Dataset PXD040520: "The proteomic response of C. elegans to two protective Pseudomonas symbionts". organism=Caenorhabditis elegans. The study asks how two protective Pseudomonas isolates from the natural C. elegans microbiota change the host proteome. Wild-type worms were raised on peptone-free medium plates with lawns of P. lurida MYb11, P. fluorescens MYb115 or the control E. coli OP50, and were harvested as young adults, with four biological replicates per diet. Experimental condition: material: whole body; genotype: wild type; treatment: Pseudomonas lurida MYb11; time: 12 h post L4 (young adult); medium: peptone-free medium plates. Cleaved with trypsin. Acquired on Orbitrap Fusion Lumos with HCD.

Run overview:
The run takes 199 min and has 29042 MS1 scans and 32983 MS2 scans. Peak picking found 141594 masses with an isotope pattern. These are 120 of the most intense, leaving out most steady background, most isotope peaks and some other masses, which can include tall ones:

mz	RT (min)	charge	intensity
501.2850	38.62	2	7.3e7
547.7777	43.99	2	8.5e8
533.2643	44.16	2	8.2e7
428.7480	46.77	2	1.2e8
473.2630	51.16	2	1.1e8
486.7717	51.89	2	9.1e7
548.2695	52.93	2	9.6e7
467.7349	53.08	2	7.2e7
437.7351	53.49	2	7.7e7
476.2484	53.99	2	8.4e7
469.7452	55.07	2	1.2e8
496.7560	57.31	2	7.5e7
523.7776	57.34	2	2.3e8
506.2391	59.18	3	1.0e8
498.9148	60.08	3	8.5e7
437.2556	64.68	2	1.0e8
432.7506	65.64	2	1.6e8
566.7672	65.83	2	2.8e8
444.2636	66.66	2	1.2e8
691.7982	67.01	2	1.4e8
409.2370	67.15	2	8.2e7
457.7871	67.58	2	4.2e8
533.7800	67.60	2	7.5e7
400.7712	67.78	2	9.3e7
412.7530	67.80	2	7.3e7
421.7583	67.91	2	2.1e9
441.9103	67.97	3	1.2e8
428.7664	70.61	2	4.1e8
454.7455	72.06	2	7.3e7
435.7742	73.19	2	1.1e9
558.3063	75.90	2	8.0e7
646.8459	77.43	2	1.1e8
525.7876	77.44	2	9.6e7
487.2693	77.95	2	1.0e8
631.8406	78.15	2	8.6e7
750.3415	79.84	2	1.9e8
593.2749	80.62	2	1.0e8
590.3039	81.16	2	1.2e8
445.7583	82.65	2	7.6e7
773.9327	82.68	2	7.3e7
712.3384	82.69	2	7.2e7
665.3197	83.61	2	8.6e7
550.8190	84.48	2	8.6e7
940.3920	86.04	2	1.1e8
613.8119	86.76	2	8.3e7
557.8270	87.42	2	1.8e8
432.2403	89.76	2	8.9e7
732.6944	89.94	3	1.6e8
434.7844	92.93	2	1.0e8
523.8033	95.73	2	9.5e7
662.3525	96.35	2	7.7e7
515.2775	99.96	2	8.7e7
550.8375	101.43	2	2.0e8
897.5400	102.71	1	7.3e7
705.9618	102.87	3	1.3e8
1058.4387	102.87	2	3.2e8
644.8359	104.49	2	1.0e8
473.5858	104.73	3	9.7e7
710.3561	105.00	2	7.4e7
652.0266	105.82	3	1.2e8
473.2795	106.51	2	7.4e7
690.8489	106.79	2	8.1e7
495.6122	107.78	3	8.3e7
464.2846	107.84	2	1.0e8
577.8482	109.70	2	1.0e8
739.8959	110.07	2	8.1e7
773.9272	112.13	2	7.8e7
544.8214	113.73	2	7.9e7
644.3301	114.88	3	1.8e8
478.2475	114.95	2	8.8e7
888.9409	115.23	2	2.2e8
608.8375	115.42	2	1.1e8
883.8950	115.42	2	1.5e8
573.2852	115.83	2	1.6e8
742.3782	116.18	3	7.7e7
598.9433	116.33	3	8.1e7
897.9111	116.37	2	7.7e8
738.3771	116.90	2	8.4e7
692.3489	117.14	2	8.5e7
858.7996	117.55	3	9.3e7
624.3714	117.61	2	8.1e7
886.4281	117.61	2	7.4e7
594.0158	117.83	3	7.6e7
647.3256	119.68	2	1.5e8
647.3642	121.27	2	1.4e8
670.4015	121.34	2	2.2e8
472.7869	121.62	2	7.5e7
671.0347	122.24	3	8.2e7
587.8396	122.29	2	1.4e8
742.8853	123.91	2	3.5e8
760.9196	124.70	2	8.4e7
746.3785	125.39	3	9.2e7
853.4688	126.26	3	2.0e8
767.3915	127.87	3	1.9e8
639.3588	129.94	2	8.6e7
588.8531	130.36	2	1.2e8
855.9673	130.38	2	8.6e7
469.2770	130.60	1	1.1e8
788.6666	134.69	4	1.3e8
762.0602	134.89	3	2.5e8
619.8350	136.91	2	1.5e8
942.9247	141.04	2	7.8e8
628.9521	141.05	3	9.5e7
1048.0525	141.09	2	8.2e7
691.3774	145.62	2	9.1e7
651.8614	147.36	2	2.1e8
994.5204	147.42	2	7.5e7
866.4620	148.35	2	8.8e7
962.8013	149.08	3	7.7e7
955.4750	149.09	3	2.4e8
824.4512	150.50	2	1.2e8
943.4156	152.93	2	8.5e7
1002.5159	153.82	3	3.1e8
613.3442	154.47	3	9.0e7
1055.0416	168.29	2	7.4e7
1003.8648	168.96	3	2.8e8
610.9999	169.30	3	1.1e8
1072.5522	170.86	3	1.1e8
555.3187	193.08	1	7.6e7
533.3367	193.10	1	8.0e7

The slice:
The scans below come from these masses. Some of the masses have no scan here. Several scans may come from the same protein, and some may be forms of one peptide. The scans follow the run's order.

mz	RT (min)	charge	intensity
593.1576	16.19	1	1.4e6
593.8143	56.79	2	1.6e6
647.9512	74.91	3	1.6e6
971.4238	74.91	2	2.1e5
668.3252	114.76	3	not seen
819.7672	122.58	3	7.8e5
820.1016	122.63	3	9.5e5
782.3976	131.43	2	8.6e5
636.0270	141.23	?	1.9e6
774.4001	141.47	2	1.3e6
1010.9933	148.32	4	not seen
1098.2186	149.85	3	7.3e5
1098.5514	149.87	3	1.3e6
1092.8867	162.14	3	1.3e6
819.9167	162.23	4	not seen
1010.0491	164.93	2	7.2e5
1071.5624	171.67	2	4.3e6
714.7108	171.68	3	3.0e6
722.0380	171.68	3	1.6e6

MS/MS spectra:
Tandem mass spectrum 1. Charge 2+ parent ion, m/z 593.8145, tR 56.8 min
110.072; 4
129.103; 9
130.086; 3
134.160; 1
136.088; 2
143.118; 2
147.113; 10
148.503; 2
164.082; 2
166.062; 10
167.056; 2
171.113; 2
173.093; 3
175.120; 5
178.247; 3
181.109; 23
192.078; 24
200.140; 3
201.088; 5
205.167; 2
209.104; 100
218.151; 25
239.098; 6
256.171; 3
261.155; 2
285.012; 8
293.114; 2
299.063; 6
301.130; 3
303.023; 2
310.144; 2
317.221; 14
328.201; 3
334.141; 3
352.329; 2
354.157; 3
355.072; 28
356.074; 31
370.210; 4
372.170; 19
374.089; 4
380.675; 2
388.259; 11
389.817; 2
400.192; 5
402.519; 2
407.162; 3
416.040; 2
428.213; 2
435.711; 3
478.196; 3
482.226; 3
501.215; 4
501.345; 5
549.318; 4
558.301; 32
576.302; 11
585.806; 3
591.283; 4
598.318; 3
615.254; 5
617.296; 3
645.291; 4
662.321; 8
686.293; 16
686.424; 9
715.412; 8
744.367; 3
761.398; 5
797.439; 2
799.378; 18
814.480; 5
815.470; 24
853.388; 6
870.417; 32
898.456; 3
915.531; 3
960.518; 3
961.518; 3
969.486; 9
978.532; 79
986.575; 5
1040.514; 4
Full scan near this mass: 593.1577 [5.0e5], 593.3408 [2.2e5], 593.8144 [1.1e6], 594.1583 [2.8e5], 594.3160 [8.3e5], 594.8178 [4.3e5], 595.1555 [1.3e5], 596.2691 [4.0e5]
Shortlist:
1. AHYENALAVAK - firm
Assigned peaks: 209.104 b2, 978.532 y9, 558.301 y10 2+, 870.417 b8, 218.151 y2, 815.470 y8, 181.109 a2, 372.170 b3, 799.378 b7, 686.293 b6, 317.221 y3, 388.259 y4, 147.113 y1, 129.103 y1-H2O, 686.424 y7, 969.486 b9, 853.388 b8-NH3, 615.254 b5, 501.345 y5, 400.192 b7 2+, 370.210 int. NALA, 1040.514 b10, 501.215 b4, 110.072 imm H, 200.140 y2-H2O, 354.157 b3-H2O, 130.086 y1-NH3, 478.196 int. YENA, 435.711 b8 2+, 407.162 int. YEN, 960.518 y9-H2O, 301.130 int. HY, 171.113 int. AV, 293.114 int. YE, 143.118 int. AV-CO

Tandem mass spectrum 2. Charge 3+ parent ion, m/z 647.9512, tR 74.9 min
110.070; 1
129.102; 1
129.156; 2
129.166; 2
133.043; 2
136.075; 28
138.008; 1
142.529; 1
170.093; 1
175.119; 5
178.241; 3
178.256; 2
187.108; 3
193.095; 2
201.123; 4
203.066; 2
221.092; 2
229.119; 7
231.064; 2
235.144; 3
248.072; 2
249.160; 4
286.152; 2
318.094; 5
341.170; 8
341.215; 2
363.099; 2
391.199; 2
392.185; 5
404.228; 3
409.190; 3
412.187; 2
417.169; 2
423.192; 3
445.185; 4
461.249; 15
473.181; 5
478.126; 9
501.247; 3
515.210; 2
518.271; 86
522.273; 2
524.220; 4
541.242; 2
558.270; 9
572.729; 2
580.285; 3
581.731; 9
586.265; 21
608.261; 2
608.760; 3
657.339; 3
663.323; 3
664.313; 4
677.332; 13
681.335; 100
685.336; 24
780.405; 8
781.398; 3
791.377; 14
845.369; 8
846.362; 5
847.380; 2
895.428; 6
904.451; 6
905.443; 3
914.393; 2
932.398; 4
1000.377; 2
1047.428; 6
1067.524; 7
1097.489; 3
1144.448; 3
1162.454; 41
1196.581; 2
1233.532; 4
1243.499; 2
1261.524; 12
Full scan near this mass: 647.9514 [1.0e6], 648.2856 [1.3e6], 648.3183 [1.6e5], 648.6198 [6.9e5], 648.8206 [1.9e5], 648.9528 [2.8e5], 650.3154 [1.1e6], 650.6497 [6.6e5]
Shortlist:
1. YGDHIVC[+57.0215]SDDVYGGTQR - firm
Assigned peaks: 681.335 y6, 518.271 y5, 1162.454 b10, 136.075 imm Y, 685.336 b6, 586.265 b5, 461.249 y4, 1261.524 b11, 478.126 int. C[+57.0215]SDD, 558.270 a5, 581.731 b10 2+, 845.369 b7, 341.170 y6 2+, 780.405 y7, 1047.428 b9, 895.428 y8, 175.119 y1, 473.181 b4, 318.094 int. SDD, 445.185 a4, 932.398 b8, 664.313 y6-NH3, 1233.532 a11, 524.220 b9 2+, 657.339 a6, 1144.448 b10-H2O, 404.228 y3, 1097.489 y10, 501.247 y5-NH3, 663.323 y6-H2O, 572.729 b10-H2O 2+, 133.043 imm C(cam), 1243.499 b11-H2O, 914.393 b8-H2O, 221.092 b2, 363.099 int. C[+57.0215]SD, 515.210 b9-H2O 2+, 248.072 int. C[+57.0215]S, 203.066 int. SD, 231.064 int. DD, 286.152 y2-NH3, 193.095 a2, 110.070 imm H

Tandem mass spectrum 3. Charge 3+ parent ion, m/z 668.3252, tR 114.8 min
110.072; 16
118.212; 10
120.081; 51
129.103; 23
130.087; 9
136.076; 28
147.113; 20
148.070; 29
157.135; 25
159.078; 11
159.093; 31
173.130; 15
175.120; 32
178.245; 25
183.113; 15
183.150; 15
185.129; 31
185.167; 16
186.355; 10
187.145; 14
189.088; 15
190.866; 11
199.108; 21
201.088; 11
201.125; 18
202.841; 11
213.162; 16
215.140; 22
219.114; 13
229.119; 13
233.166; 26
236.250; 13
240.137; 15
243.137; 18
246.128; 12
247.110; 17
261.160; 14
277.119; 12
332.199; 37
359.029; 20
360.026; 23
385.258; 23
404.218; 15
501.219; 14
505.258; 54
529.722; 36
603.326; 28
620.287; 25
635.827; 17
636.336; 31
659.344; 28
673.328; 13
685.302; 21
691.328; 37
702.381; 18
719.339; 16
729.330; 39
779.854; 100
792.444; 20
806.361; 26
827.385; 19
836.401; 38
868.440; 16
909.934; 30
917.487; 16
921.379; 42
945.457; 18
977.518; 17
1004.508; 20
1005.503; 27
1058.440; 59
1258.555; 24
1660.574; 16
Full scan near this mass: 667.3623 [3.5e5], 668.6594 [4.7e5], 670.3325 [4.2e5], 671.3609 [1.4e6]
Shortlist:
1. LAFLTAQSLHDDAN[+0.9840]GC[+57.0215]LR - firm
Assigned peaks: 779.854 y14 2+, 1058.440 y9, 505.258 y4, 120.081 imm F, 921.379 y8, 729.330 y13 2+, 836.401 y15 2+, 691.328 y6, 332.199 b3, 529.722 y9 2+, 175.120 y1, 185.129 b2, 909.934 y16 2+, 806.361 y7, 233.166 int. FL-CO, 620.287 y5, 157.135 a2, 1258.555 y11, 215.140 int. LT, 685.302 y12-NH3 2+, 827.385 y15-H2O 2+, 945.457 y17 2+, 201.125 int. SL, 110.072 imm H, 173.130 int. SL-CO, 183.113 int. SL-H2O, 261.160 int. FL, 187.145 int. LT-CO, 219.114 int. AF

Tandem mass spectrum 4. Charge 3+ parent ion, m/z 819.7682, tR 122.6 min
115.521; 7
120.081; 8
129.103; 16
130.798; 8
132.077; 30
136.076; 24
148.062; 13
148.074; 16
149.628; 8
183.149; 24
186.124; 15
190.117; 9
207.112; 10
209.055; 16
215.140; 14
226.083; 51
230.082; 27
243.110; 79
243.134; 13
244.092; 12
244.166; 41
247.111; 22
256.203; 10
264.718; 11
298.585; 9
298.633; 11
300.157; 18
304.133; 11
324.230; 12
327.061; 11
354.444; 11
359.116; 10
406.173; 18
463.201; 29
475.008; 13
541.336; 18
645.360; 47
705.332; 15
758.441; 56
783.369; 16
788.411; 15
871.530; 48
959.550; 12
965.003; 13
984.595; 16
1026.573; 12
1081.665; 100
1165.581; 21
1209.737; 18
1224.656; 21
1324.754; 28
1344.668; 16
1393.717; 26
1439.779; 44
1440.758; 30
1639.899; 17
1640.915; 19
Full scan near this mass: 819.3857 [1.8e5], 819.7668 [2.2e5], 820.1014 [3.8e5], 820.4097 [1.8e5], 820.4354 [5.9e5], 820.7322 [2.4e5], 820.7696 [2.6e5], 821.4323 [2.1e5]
Shortlist:
1. NQYGIEITVDDQPIIISEGKPK - firm
Assigned peaks: 1081.665 y10, 243.110 b2, 758.441 y7, 226.083 b2-NH3, 871.530 y8, 645.360 y6, 1439.779 y13, 244.166 y2, 463.201 b4, 1324.754 y12, 136.076 imm Y, 1640.915 y15 isotope, 541.336 y10 2+, 1209.737 y11, 406.173 b3, 300.157 int. GIE, 1639.899 y15, 129.103 y1-H2O, 186.124 int. GK, 705.332 b6, 215.140 int. IT, 243.134 int. IE, 324.230 int. PII, 244.092 int. DQ, 1026.573 y19 2+

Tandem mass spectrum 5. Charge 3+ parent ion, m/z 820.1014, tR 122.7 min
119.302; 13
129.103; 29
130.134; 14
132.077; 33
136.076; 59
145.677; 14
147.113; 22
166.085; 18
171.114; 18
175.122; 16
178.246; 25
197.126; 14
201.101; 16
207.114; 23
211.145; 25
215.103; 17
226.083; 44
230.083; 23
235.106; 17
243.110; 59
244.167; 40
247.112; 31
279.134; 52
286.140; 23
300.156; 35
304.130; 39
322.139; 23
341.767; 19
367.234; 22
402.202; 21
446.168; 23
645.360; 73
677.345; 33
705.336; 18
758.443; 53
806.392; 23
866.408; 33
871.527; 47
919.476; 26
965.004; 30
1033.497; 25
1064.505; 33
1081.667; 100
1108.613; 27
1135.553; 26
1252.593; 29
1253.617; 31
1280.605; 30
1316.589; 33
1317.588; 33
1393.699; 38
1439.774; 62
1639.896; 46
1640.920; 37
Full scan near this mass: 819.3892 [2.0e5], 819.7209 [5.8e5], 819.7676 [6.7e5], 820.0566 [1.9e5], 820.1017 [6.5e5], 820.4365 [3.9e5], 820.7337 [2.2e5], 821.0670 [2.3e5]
Shortlist:
1. NQYGIEITVDDQPIIISEGKPK selected as M+1 - good
Assigned peaks: 1081.667 y10, 645.360 y6, 1439.774 y13, 243.110 b2, 136.076 imm Y, 758.443 y7, 871.527 y8, 1639.896 y15, 226.083 b2-NH3, 244.167 y2, 300.156 int. GIE, 129.103 y1-H2O, 446.168 b4-NH3, 147.113 y1, 402.202 int. SEGK

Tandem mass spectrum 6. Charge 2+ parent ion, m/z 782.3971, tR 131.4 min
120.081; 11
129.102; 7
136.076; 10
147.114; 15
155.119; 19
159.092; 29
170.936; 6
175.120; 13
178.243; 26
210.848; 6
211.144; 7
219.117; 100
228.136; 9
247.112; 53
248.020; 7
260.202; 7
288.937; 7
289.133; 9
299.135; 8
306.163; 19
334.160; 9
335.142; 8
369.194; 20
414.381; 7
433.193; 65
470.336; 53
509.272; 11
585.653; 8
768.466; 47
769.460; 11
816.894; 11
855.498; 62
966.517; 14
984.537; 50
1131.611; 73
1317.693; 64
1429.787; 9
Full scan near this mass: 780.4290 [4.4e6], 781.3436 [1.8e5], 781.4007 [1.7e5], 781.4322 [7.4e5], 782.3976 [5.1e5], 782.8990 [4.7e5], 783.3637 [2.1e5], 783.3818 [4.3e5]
Shortlist:
1. M[+15.9949]VWFESPSNPLLK - firm
Assigned peaks: 219.117 a2, 1131.611 y10, 433.193 b3, 1317.693 y11, 855.498 y8, 247.112 b2, 470.336 y4, 984.537 y9, 768.466 y7, 159.092 imm W, 369.194 b3-CH4SO, 306.163 int. WF-CO, 147.114 y1, 120.081 imm F, 509.272 int. PSNPL, 334.160 int. WF, 299.135 int. PSN, 129.102 y1-H2O, 260.202 y2, 211.144 int. PL

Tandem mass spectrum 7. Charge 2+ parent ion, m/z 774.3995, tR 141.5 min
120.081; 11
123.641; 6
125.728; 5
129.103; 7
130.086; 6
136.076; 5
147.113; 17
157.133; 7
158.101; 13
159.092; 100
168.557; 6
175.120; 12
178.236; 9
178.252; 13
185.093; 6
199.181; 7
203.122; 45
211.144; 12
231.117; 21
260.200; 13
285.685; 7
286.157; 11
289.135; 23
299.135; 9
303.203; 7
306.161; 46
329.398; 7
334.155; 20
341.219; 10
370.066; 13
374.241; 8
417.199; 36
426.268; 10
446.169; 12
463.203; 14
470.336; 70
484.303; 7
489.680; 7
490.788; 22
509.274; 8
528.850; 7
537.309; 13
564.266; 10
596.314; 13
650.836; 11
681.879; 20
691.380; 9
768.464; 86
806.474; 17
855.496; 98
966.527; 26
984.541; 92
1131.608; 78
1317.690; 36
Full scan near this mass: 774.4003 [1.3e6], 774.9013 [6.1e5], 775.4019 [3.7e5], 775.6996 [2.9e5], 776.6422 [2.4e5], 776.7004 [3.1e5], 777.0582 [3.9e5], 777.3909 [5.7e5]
Against scan 6, this peptide measures about 16.00 Da lighter. Recurring here: that scan's y1, y2, y4, y7, y8, y9, y10 and y11. Shifted by that mass: that scan's b2 to 231.117, b3 to 417.199.
Shortlist:
1. MVWFESPSNPLLK - firm
Assigned peaks: 159.092 imm W, 855.496 y8, 984.541 y9, 768.464 y7, 1131.608 y10, 470.336 y4, 306.161 int. WF-CO, 203.122 a2, 1317.690 y11, 417.199 b3, 966.527 y9-H2O, 231.117 b2, 334.155 int. WF, 147.113 y1, 463.203 int. WFE, 260.200 y2, 211.144 int. PL, 286.157 int. VW, 650.836 y11-NH3 2+, 120.081 imm F, 564.266 b4, 299.135 int. PSN, 509.274 int. PSNPL, 129.103 y1-H2O, 185.093 int. SP, 130.086 y1-NH3

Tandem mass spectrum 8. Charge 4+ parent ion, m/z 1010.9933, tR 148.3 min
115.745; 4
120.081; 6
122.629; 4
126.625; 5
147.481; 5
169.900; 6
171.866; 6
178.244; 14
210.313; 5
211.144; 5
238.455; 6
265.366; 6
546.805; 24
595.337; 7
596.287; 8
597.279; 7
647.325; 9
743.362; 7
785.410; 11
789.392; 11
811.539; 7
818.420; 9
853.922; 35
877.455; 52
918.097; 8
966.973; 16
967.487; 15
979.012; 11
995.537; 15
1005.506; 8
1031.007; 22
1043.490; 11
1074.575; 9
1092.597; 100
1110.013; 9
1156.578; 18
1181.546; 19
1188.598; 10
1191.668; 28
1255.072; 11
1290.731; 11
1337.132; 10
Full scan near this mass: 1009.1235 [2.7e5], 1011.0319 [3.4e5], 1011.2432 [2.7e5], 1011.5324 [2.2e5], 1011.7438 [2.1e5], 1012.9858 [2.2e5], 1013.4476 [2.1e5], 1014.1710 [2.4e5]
Shortlist:
1. [+42.0106]-ATFPHFGTAAIHVGQEPEQWDM[+15.9949]NQVVPPISLSSTYK - good
Assigned peaks: 1092.597 y10, 853.922 b16 2+, 1191.668 y11, 546.805 y10 2+, 1031.007 b19 2+, 1181.546 b21 2+, 1156.578 b11, 966.973 b18 2+, 995.537 y9, 789.392 b15 2+, 1255.072 b22 2+, 785.410 y7, 1290.731 y12, 1043.490 b10, 1074.575 y10-H2O, 647.325 b12 2+, 596.287 b5, 743.362 b6, 120.081 imm F, 211.144 int. PI

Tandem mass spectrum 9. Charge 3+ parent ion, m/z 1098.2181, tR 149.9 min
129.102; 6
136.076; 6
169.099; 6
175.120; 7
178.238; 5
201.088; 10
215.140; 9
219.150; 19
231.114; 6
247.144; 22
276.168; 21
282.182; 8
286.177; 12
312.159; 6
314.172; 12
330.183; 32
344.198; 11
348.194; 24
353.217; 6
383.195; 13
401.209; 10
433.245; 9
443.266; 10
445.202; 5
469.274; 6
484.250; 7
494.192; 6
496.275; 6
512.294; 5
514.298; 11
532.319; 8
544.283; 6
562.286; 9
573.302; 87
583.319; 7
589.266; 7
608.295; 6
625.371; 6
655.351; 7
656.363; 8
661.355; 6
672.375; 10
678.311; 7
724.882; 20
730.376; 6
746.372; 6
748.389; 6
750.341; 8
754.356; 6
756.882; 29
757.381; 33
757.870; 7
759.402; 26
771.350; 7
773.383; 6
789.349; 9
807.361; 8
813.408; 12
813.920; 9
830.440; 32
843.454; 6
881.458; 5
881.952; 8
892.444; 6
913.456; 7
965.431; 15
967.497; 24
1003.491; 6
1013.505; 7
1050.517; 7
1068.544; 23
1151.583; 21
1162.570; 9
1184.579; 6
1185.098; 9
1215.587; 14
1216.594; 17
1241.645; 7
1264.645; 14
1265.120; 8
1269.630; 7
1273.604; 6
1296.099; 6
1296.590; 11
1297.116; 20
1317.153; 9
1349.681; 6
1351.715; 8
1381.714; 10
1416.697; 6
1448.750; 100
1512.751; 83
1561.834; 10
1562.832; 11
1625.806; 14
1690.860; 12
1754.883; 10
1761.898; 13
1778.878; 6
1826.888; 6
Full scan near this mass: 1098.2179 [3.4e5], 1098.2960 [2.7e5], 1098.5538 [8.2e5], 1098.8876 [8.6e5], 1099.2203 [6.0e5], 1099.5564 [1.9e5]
Shortlist:
1. VFTLAESLGGYESLAELPSIM[+15.9949]THASVPAETR - firm
Assigned peaks: 1448.750 y14-CH4SO, 573.302 y5, 1512.751 y14, 757.381 y14 2+ isotope, 830.440 y8, 330.183 b3-H2O, 756.882 y14 2+, 759.402 y7, 967.497 y9, 348.194 b3, 1068.544 y10, 247.144 b2, 1151.583 y11-CH4SO, 276.168 y2, 724.882 y14-CH4SO 2+, 219.150 a2, 1216.594 y23 2+, 1215.587 y11, 286.177 int. TLA, 314.172 int. LAE, 1562.832 y15-CH4SO isotope, 514.298 b5-H2O, 1561.834 y15-CH4SO, 1754.883 y16, 672.375 y6, 201.088 int. AE, 443.266 b4-H2O, 215.140 int. TL, 433.245 int. FTLA, 532.319 b5, 655.351 y6-NH3, 484.250 y9 2+, 913.456 y17 2+, 175.120 y1, 661.355 b6, 136.076 imm Y, 730.376 b7-H2O, 608.295 y11 2+, 748.389 b7, 169.099 int. PA, 843.454 b8-H2O, 1416.697 y27 2+, 881.458 y17-CH4SO 2+

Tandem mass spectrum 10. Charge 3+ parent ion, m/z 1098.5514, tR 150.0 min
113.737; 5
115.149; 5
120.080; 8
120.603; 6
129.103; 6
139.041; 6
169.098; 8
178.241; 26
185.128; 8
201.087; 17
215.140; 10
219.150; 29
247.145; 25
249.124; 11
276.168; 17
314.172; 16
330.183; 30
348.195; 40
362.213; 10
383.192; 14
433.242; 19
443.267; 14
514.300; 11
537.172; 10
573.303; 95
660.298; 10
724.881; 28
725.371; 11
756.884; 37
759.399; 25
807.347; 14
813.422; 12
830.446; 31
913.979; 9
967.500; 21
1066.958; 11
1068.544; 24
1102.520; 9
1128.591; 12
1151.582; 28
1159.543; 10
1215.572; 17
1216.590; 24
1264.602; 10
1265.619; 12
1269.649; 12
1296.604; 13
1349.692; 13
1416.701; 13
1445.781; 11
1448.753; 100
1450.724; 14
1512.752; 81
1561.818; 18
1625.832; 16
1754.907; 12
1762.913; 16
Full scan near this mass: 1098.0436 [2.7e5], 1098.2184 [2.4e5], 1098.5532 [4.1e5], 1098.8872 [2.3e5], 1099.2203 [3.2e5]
Shortlist:
1. VFTLAESLGGYESLAELPSIM[+15.9949]THASVPAETR selected as M+1 - good
Assigned peaks: 1448.753 y14-CH4SO, 573.303 y5, 1512.752 y14, 348.195 b3, 756.884 y14 2+, 830.446 y8, 330.183 b3-H2O, 219.150 a2, 724.881 y14-CH4SO 2+, 1151.582 y11-CH4SO, 759.399 y7, 247.145 b2, 1068.544 y10, 1216.590 y23 2+, 967.500 y9, 276.168 y2, 201.087 int. AE, 1215.572 y11, 1625.832 y15, 314.172 int. LAE, 1762.913 b17-H2O, 443.267 b4-H2O, 1416.701 y27 2+, 813.422 y15 2+, 1754.907 y16, 514.300 b5-H2O, 249.124 int. FT, 1264.602 y24-NH3 2+, 215.140 int. TL, 185.128 int. LA, 120.080 imm F, 169.098 int. PA

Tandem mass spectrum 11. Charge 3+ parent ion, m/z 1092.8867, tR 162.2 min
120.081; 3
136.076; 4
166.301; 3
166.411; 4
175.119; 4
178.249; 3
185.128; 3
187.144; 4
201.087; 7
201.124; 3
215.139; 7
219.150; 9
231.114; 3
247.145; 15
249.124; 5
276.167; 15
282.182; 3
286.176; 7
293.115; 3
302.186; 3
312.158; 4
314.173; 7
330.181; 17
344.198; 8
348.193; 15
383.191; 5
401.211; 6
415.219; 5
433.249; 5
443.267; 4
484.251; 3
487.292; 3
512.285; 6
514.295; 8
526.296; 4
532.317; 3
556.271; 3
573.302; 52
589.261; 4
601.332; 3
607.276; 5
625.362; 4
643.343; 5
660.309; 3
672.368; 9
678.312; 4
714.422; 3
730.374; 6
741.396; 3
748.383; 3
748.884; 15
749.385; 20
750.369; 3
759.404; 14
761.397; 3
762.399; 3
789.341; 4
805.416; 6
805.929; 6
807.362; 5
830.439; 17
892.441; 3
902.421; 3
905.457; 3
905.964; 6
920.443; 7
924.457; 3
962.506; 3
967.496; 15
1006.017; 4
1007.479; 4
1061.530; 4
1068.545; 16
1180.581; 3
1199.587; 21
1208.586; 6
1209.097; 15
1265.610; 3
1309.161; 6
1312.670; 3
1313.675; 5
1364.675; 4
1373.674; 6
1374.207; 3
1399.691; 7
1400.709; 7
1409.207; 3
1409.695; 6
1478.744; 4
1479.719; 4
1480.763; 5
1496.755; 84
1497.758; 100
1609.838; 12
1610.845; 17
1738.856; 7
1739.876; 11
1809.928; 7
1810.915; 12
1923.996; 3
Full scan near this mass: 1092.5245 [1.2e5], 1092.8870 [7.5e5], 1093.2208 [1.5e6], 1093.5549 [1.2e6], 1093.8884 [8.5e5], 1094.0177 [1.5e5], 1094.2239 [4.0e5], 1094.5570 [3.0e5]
Compared with scan 9, this peptide measures about 15.99 Da lighter. The peaks in common include scan 9's y2, y5, y6, y7, y8, y9, y9 2+ and y10. Moved by the same mass, divided by the ion's charge: that scan's y11 to 1199.587, y14 to 1496.755, y14 2+ to 748.884, y16 to 1738.856, y17 2+ to 905.457.
Shortlist:
1. VFTLAESLGGYESLAELPSIMTHASVPAETR - firm
Assigned peaks: 1497.758 y14 isotope, 1496.755 y14, 573.302 y5, 1199.587 y11, 749.385 y14 2+ isotope, 330.181 b3-H2O, 1610.845 y15 isotope, 830.439 y8, 1068.545 y10, 967.496 y9, 276.167 y2, 1209.097 y23 2+ isotope, 348.193 b3, 247.145 b2, 748.884 y14 2+, 759.404 y7, 1609.838 y15, 219.150 a2, 672.368 y6, 514.295 b5-H2O, 314.173 int. LAE, 1809.928 y17, 1738.856 y16, 286.176 int. TLA, 215.139 int. TL, 201.087 int. AE, 1399.691 y13, 805.416 y15 2+, 905.964 y17 2+ isotope, 730.374 b7-H2O, 1208.586 y23 2+, 415.219 int. TLAE, 249.124 int. FT, 643.343 b6-H2O, 1061.530 y20-NH3 2+, 443.267 b4-H2O, 136.076 imm Y, 187.144 int. TL-CO, 1478.744 y14-H2O, 175.119 y1, 1479.719 y14-NH3, 1364.675 y26-NH3 2+, 231.114 int. FT-H2O, 532.317 b5, 120.081 imm F, 905.457 y17 2+, 185.128 int. LA, 201.124 int. SL, 484.251 y9 2+, 748.383 b7, 1312.670 y12, 293.115 int. YE, 741.396 y7-H2O, 556.271 y5-NH3

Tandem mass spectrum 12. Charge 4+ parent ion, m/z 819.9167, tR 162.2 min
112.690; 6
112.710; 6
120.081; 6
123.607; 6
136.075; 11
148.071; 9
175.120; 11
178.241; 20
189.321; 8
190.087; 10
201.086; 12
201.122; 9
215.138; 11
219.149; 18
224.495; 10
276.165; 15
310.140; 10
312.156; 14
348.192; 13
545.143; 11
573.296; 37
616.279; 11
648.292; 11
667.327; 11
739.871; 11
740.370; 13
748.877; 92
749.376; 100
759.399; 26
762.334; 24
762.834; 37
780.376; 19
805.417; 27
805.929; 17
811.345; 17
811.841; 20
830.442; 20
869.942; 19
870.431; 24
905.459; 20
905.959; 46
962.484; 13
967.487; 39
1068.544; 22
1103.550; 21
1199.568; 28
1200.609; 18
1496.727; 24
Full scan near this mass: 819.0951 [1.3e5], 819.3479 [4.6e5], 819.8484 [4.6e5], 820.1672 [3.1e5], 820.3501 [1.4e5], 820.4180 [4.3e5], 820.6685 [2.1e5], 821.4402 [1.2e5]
Same neutral mass as scan 11, at another charge and at about the same time. Recurring here: scan 11's y8, y9, y10, y11, y14, y14 2+, y15 2+ and y17 2+.
Shortlist:
1. VFTLAESLGGYESLAELPSIMTHASVPAETR - good
Assigned peaks: 749.376 y14 2+ isotope, 748.877 y14 2+, 967.487 y9, 573.296 y5, 1199.568 y11, 805.417 y15 2+, 759.399 y7, 1496.727 y14, 1068.544 y10, 905.459 y17 2+, 830.442 y8, 869.942 y16 2+, 219.149 a2, 276.165 y2, 740.370 y14-NH3 2+, 348.192 b3, 201.086 int. AE, 739.871 y14-H2O 2+, 215.138 int. TL, 136.075 imm Y, 175.120 y1, 201.122 int. SL, 120.081 imm F

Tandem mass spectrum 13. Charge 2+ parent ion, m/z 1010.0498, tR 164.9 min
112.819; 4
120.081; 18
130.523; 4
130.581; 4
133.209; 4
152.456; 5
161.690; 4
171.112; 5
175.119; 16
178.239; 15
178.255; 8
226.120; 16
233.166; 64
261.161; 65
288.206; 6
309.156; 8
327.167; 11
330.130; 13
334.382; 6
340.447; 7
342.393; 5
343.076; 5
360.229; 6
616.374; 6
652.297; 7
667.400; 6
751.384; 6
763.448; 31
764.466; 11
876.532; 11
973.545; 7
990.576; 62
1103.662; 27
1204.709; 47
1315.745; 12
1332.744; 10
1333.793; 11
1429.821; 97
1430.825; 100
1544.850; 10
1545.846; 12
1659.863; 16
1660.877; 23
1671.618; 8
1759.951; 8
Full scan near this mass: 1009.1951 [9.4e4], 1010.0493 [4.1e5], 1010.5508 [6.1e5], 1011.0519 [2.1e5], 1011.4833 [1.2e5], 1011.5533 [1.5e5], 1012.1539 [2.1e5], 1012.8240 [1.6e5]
Shortlist:
1. FLVDDPQTINIFNTIIR - firm
Assigned peaks: 1430.825 y12 isotope, 1429.821 y12, 261.161 b2, 233.166 a2, 990.576 y8, 1204.709 y10, 763.448 y6, 1103.662 y9, 1660.877 y14 isotope, 120.081 imm F, 226.120 int. PQ, 175.119 y1, 1659.863 y14, 330.130 int. VDD, 1315.745 y11-NH3, 1545.846 y13 isotope, 876.532 y7, 327.167 int. PQT, 1544.850 y13, 309.156 int. PQT-H2O, 973.545 y8-NH3, 360.229 b3, 616.374 y5, 288.206 y2

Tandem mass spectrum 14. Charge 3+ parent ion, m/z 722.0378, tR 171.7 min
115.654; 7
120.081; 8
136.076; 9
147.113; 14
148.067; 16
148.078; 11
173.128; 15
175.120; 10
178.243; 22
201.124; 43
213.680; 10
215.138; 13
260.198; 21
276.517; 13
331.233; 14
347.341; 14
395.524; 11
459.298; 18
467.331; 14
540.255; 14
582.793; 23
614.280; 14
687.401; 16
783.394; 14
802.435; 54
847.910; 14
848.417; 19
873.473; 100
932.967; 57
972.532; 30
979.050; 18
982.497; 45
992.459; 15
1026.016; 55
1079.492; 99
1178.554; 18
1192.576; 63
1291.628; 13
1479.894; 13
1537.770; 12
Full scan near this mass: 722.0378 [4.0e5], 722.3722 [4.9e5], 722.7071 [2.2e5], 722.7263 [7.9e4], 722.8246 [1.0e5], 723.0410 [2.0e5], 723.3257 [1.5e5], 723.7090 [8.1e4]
Shortlist:
1. ISVGIEDLDDLVADLDQALK + a sodium ion in place of a proton (+21.982 Da) (site open) - good
Assigned peaks: 873.473 y8, 1079.492 b10, 1192.576 b11, 932.967 y17 2+, 1026.016 y19 2+, 802.435 y7, 982.497 y18 2+, 201.124 b2, 972.532 y9, 260.198 y2, 848.417 y15 2+ isotope, 459.298 y4, 687.401 y6, 173.128 a2, 783.394 y14 2+, 147.113 y1, 847.910 y15 2+, 331.233 y3, 1291.628 b12

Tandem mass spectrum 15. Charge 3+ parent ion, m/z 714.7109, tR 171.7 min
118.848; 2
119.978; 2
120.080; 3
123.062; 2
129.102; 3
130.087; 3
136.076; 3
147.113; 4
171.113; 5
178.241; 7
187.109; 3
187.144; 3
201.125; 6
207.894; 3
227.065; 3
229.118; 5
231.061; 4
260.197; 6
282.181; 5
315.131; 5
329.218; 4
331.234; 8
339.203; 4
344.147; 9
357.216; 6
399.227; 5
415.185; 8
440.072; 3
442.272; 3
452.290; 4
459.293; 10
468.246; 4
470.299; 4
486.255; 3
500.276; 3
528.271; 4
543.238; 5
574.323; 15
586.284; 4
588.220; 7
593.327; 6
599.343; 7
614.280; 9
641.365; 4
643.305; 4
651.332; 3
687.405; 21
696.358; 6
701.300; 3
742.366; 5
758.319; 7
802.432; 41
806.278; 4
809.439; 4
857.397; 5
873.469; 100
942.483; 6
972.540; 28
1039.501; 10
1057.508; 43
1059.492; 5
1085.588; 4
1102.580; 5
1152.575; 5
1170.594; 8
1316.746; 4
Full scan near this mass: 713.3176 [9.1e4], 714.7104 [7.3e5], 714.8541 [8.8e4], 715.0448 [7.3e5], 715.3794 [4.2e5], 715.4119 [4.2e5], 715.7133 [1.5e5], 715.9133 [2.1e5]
Against scan 14, the neutral mass is about 21.98 Da lighter. The peaks in common include scan 14's y1, y2, y3, y4, y6, y7, y8 and y9. Moved by the same mass: that scan's b10 to 1057.508, b11 to 1170.594.
Shortlist:
1. ISVGIEDLDDLVADLDQALK - firm
Assigned peaks: 873.469 y8, 1057.508 b10, 802.432 y7, 972.540 y9, 687.405 y6, 574.323 y5, 1039.501 b10-H2O, 459.293 y4, 344.147 int. DLD, 1170.594 b11, 331.234 y3, 415.185 int. GIED, 599.343 b6, 201.125 b2, 357.216 b4, 696.358 b7-H2O, 260.197 y2, 942.483 b9, 315.131 int. DQA, 399.227 int. VGIE, 229.118 int. DL, 171.113 int. GI, 282.181 b3-H2O, 1152.575 b11-H2O, 470.299 b5, 339.203 b4-H2O, 452.290 b5-H2O, 809.439 b8-H2O, 147.113 y1, 329.218 a4, 231.061 int. DD, 129.102 y1-H2O, 442.272 y4-NH3, 187.109 int. SV, 130.087 y1-NH3

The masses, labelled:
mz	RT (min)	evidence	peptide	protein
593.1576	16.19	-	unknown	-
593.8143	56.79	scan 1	AHYENALAVAK	cth-2
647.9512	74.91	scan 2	YGDHIVC[+57.0215]SDDVYGGTQR	cth-2
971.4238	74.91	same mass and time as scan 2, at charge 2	YGDHIVC[+57.0215]SDDVYGGTQR	cth-2
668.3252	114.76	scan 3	LAFLTAQSLHDDAN[+0.9840]GC[+57.0215]LR	prg-1
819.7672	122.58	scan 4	NQYGIEITVDDQPIIISEGKPK	prg-1
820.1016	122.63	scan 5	NQYGIEITVDDQPIIISEGKPK selected as M+1	prg-1
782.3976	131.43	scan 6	M[+15.9949]VWFESPSNPLLK	cth-2
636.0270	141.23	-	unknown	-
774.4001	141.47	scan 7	MVWFESPSNPLLK	cth-2
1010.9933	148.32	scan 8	[+42.0106]-ATFPHFGTAAIHVGQEPEQWDM[+15.9949]NQVVPPISLSSTYK	cth-2
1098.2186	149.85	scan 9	VFTLAESLGGYESLAELPSIM[+15.9949]THASVPAETR	cth-2
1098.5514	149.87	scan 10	VFTLAESLGGYESLAELPSIM[+15.9949]THASVPAETR selected as M+1	cth-2
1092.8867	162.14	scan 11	VFTLAESLGGYESLAELPSIMTHASVPAETR	cth-2
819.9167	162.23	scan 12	VFTLAESLGGYESLAELPSIMTHASVPAETR	cth-2
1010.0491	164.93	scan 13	FLVDDPQTINIFNTIIR	prg-1
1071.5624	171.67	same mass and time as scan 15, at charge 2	ISVGIEDLDDLVADLDQALK	cth-2
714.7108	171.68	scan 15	ISVGIEDLDDLVADLDQALK	cth-2
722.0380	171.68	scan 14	ISVGIEDLDDLVADLDQALK and a sodium ion in place of a proton (+21.982 Da), position not fixed by the fragments	cth-2

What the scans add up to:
- Scans 1, 2, 6, 7, 8, 9, 10, 11, 12, 14 and 15: 6 peptides of Putative cystathionine gamma-lyase 2 (cth-2, P55216). These scans cover residues 2-37, 92-108, 143-155, 259-269, 325-355 and 367-386 of its 392 residues.
- Scans 3, 4, 5 and 13: 3 peptides of Piwi-like protein 1 (prg-1, P90786). These scans cover residues 142-158, 290-311 and 801-818 of its 824 residues.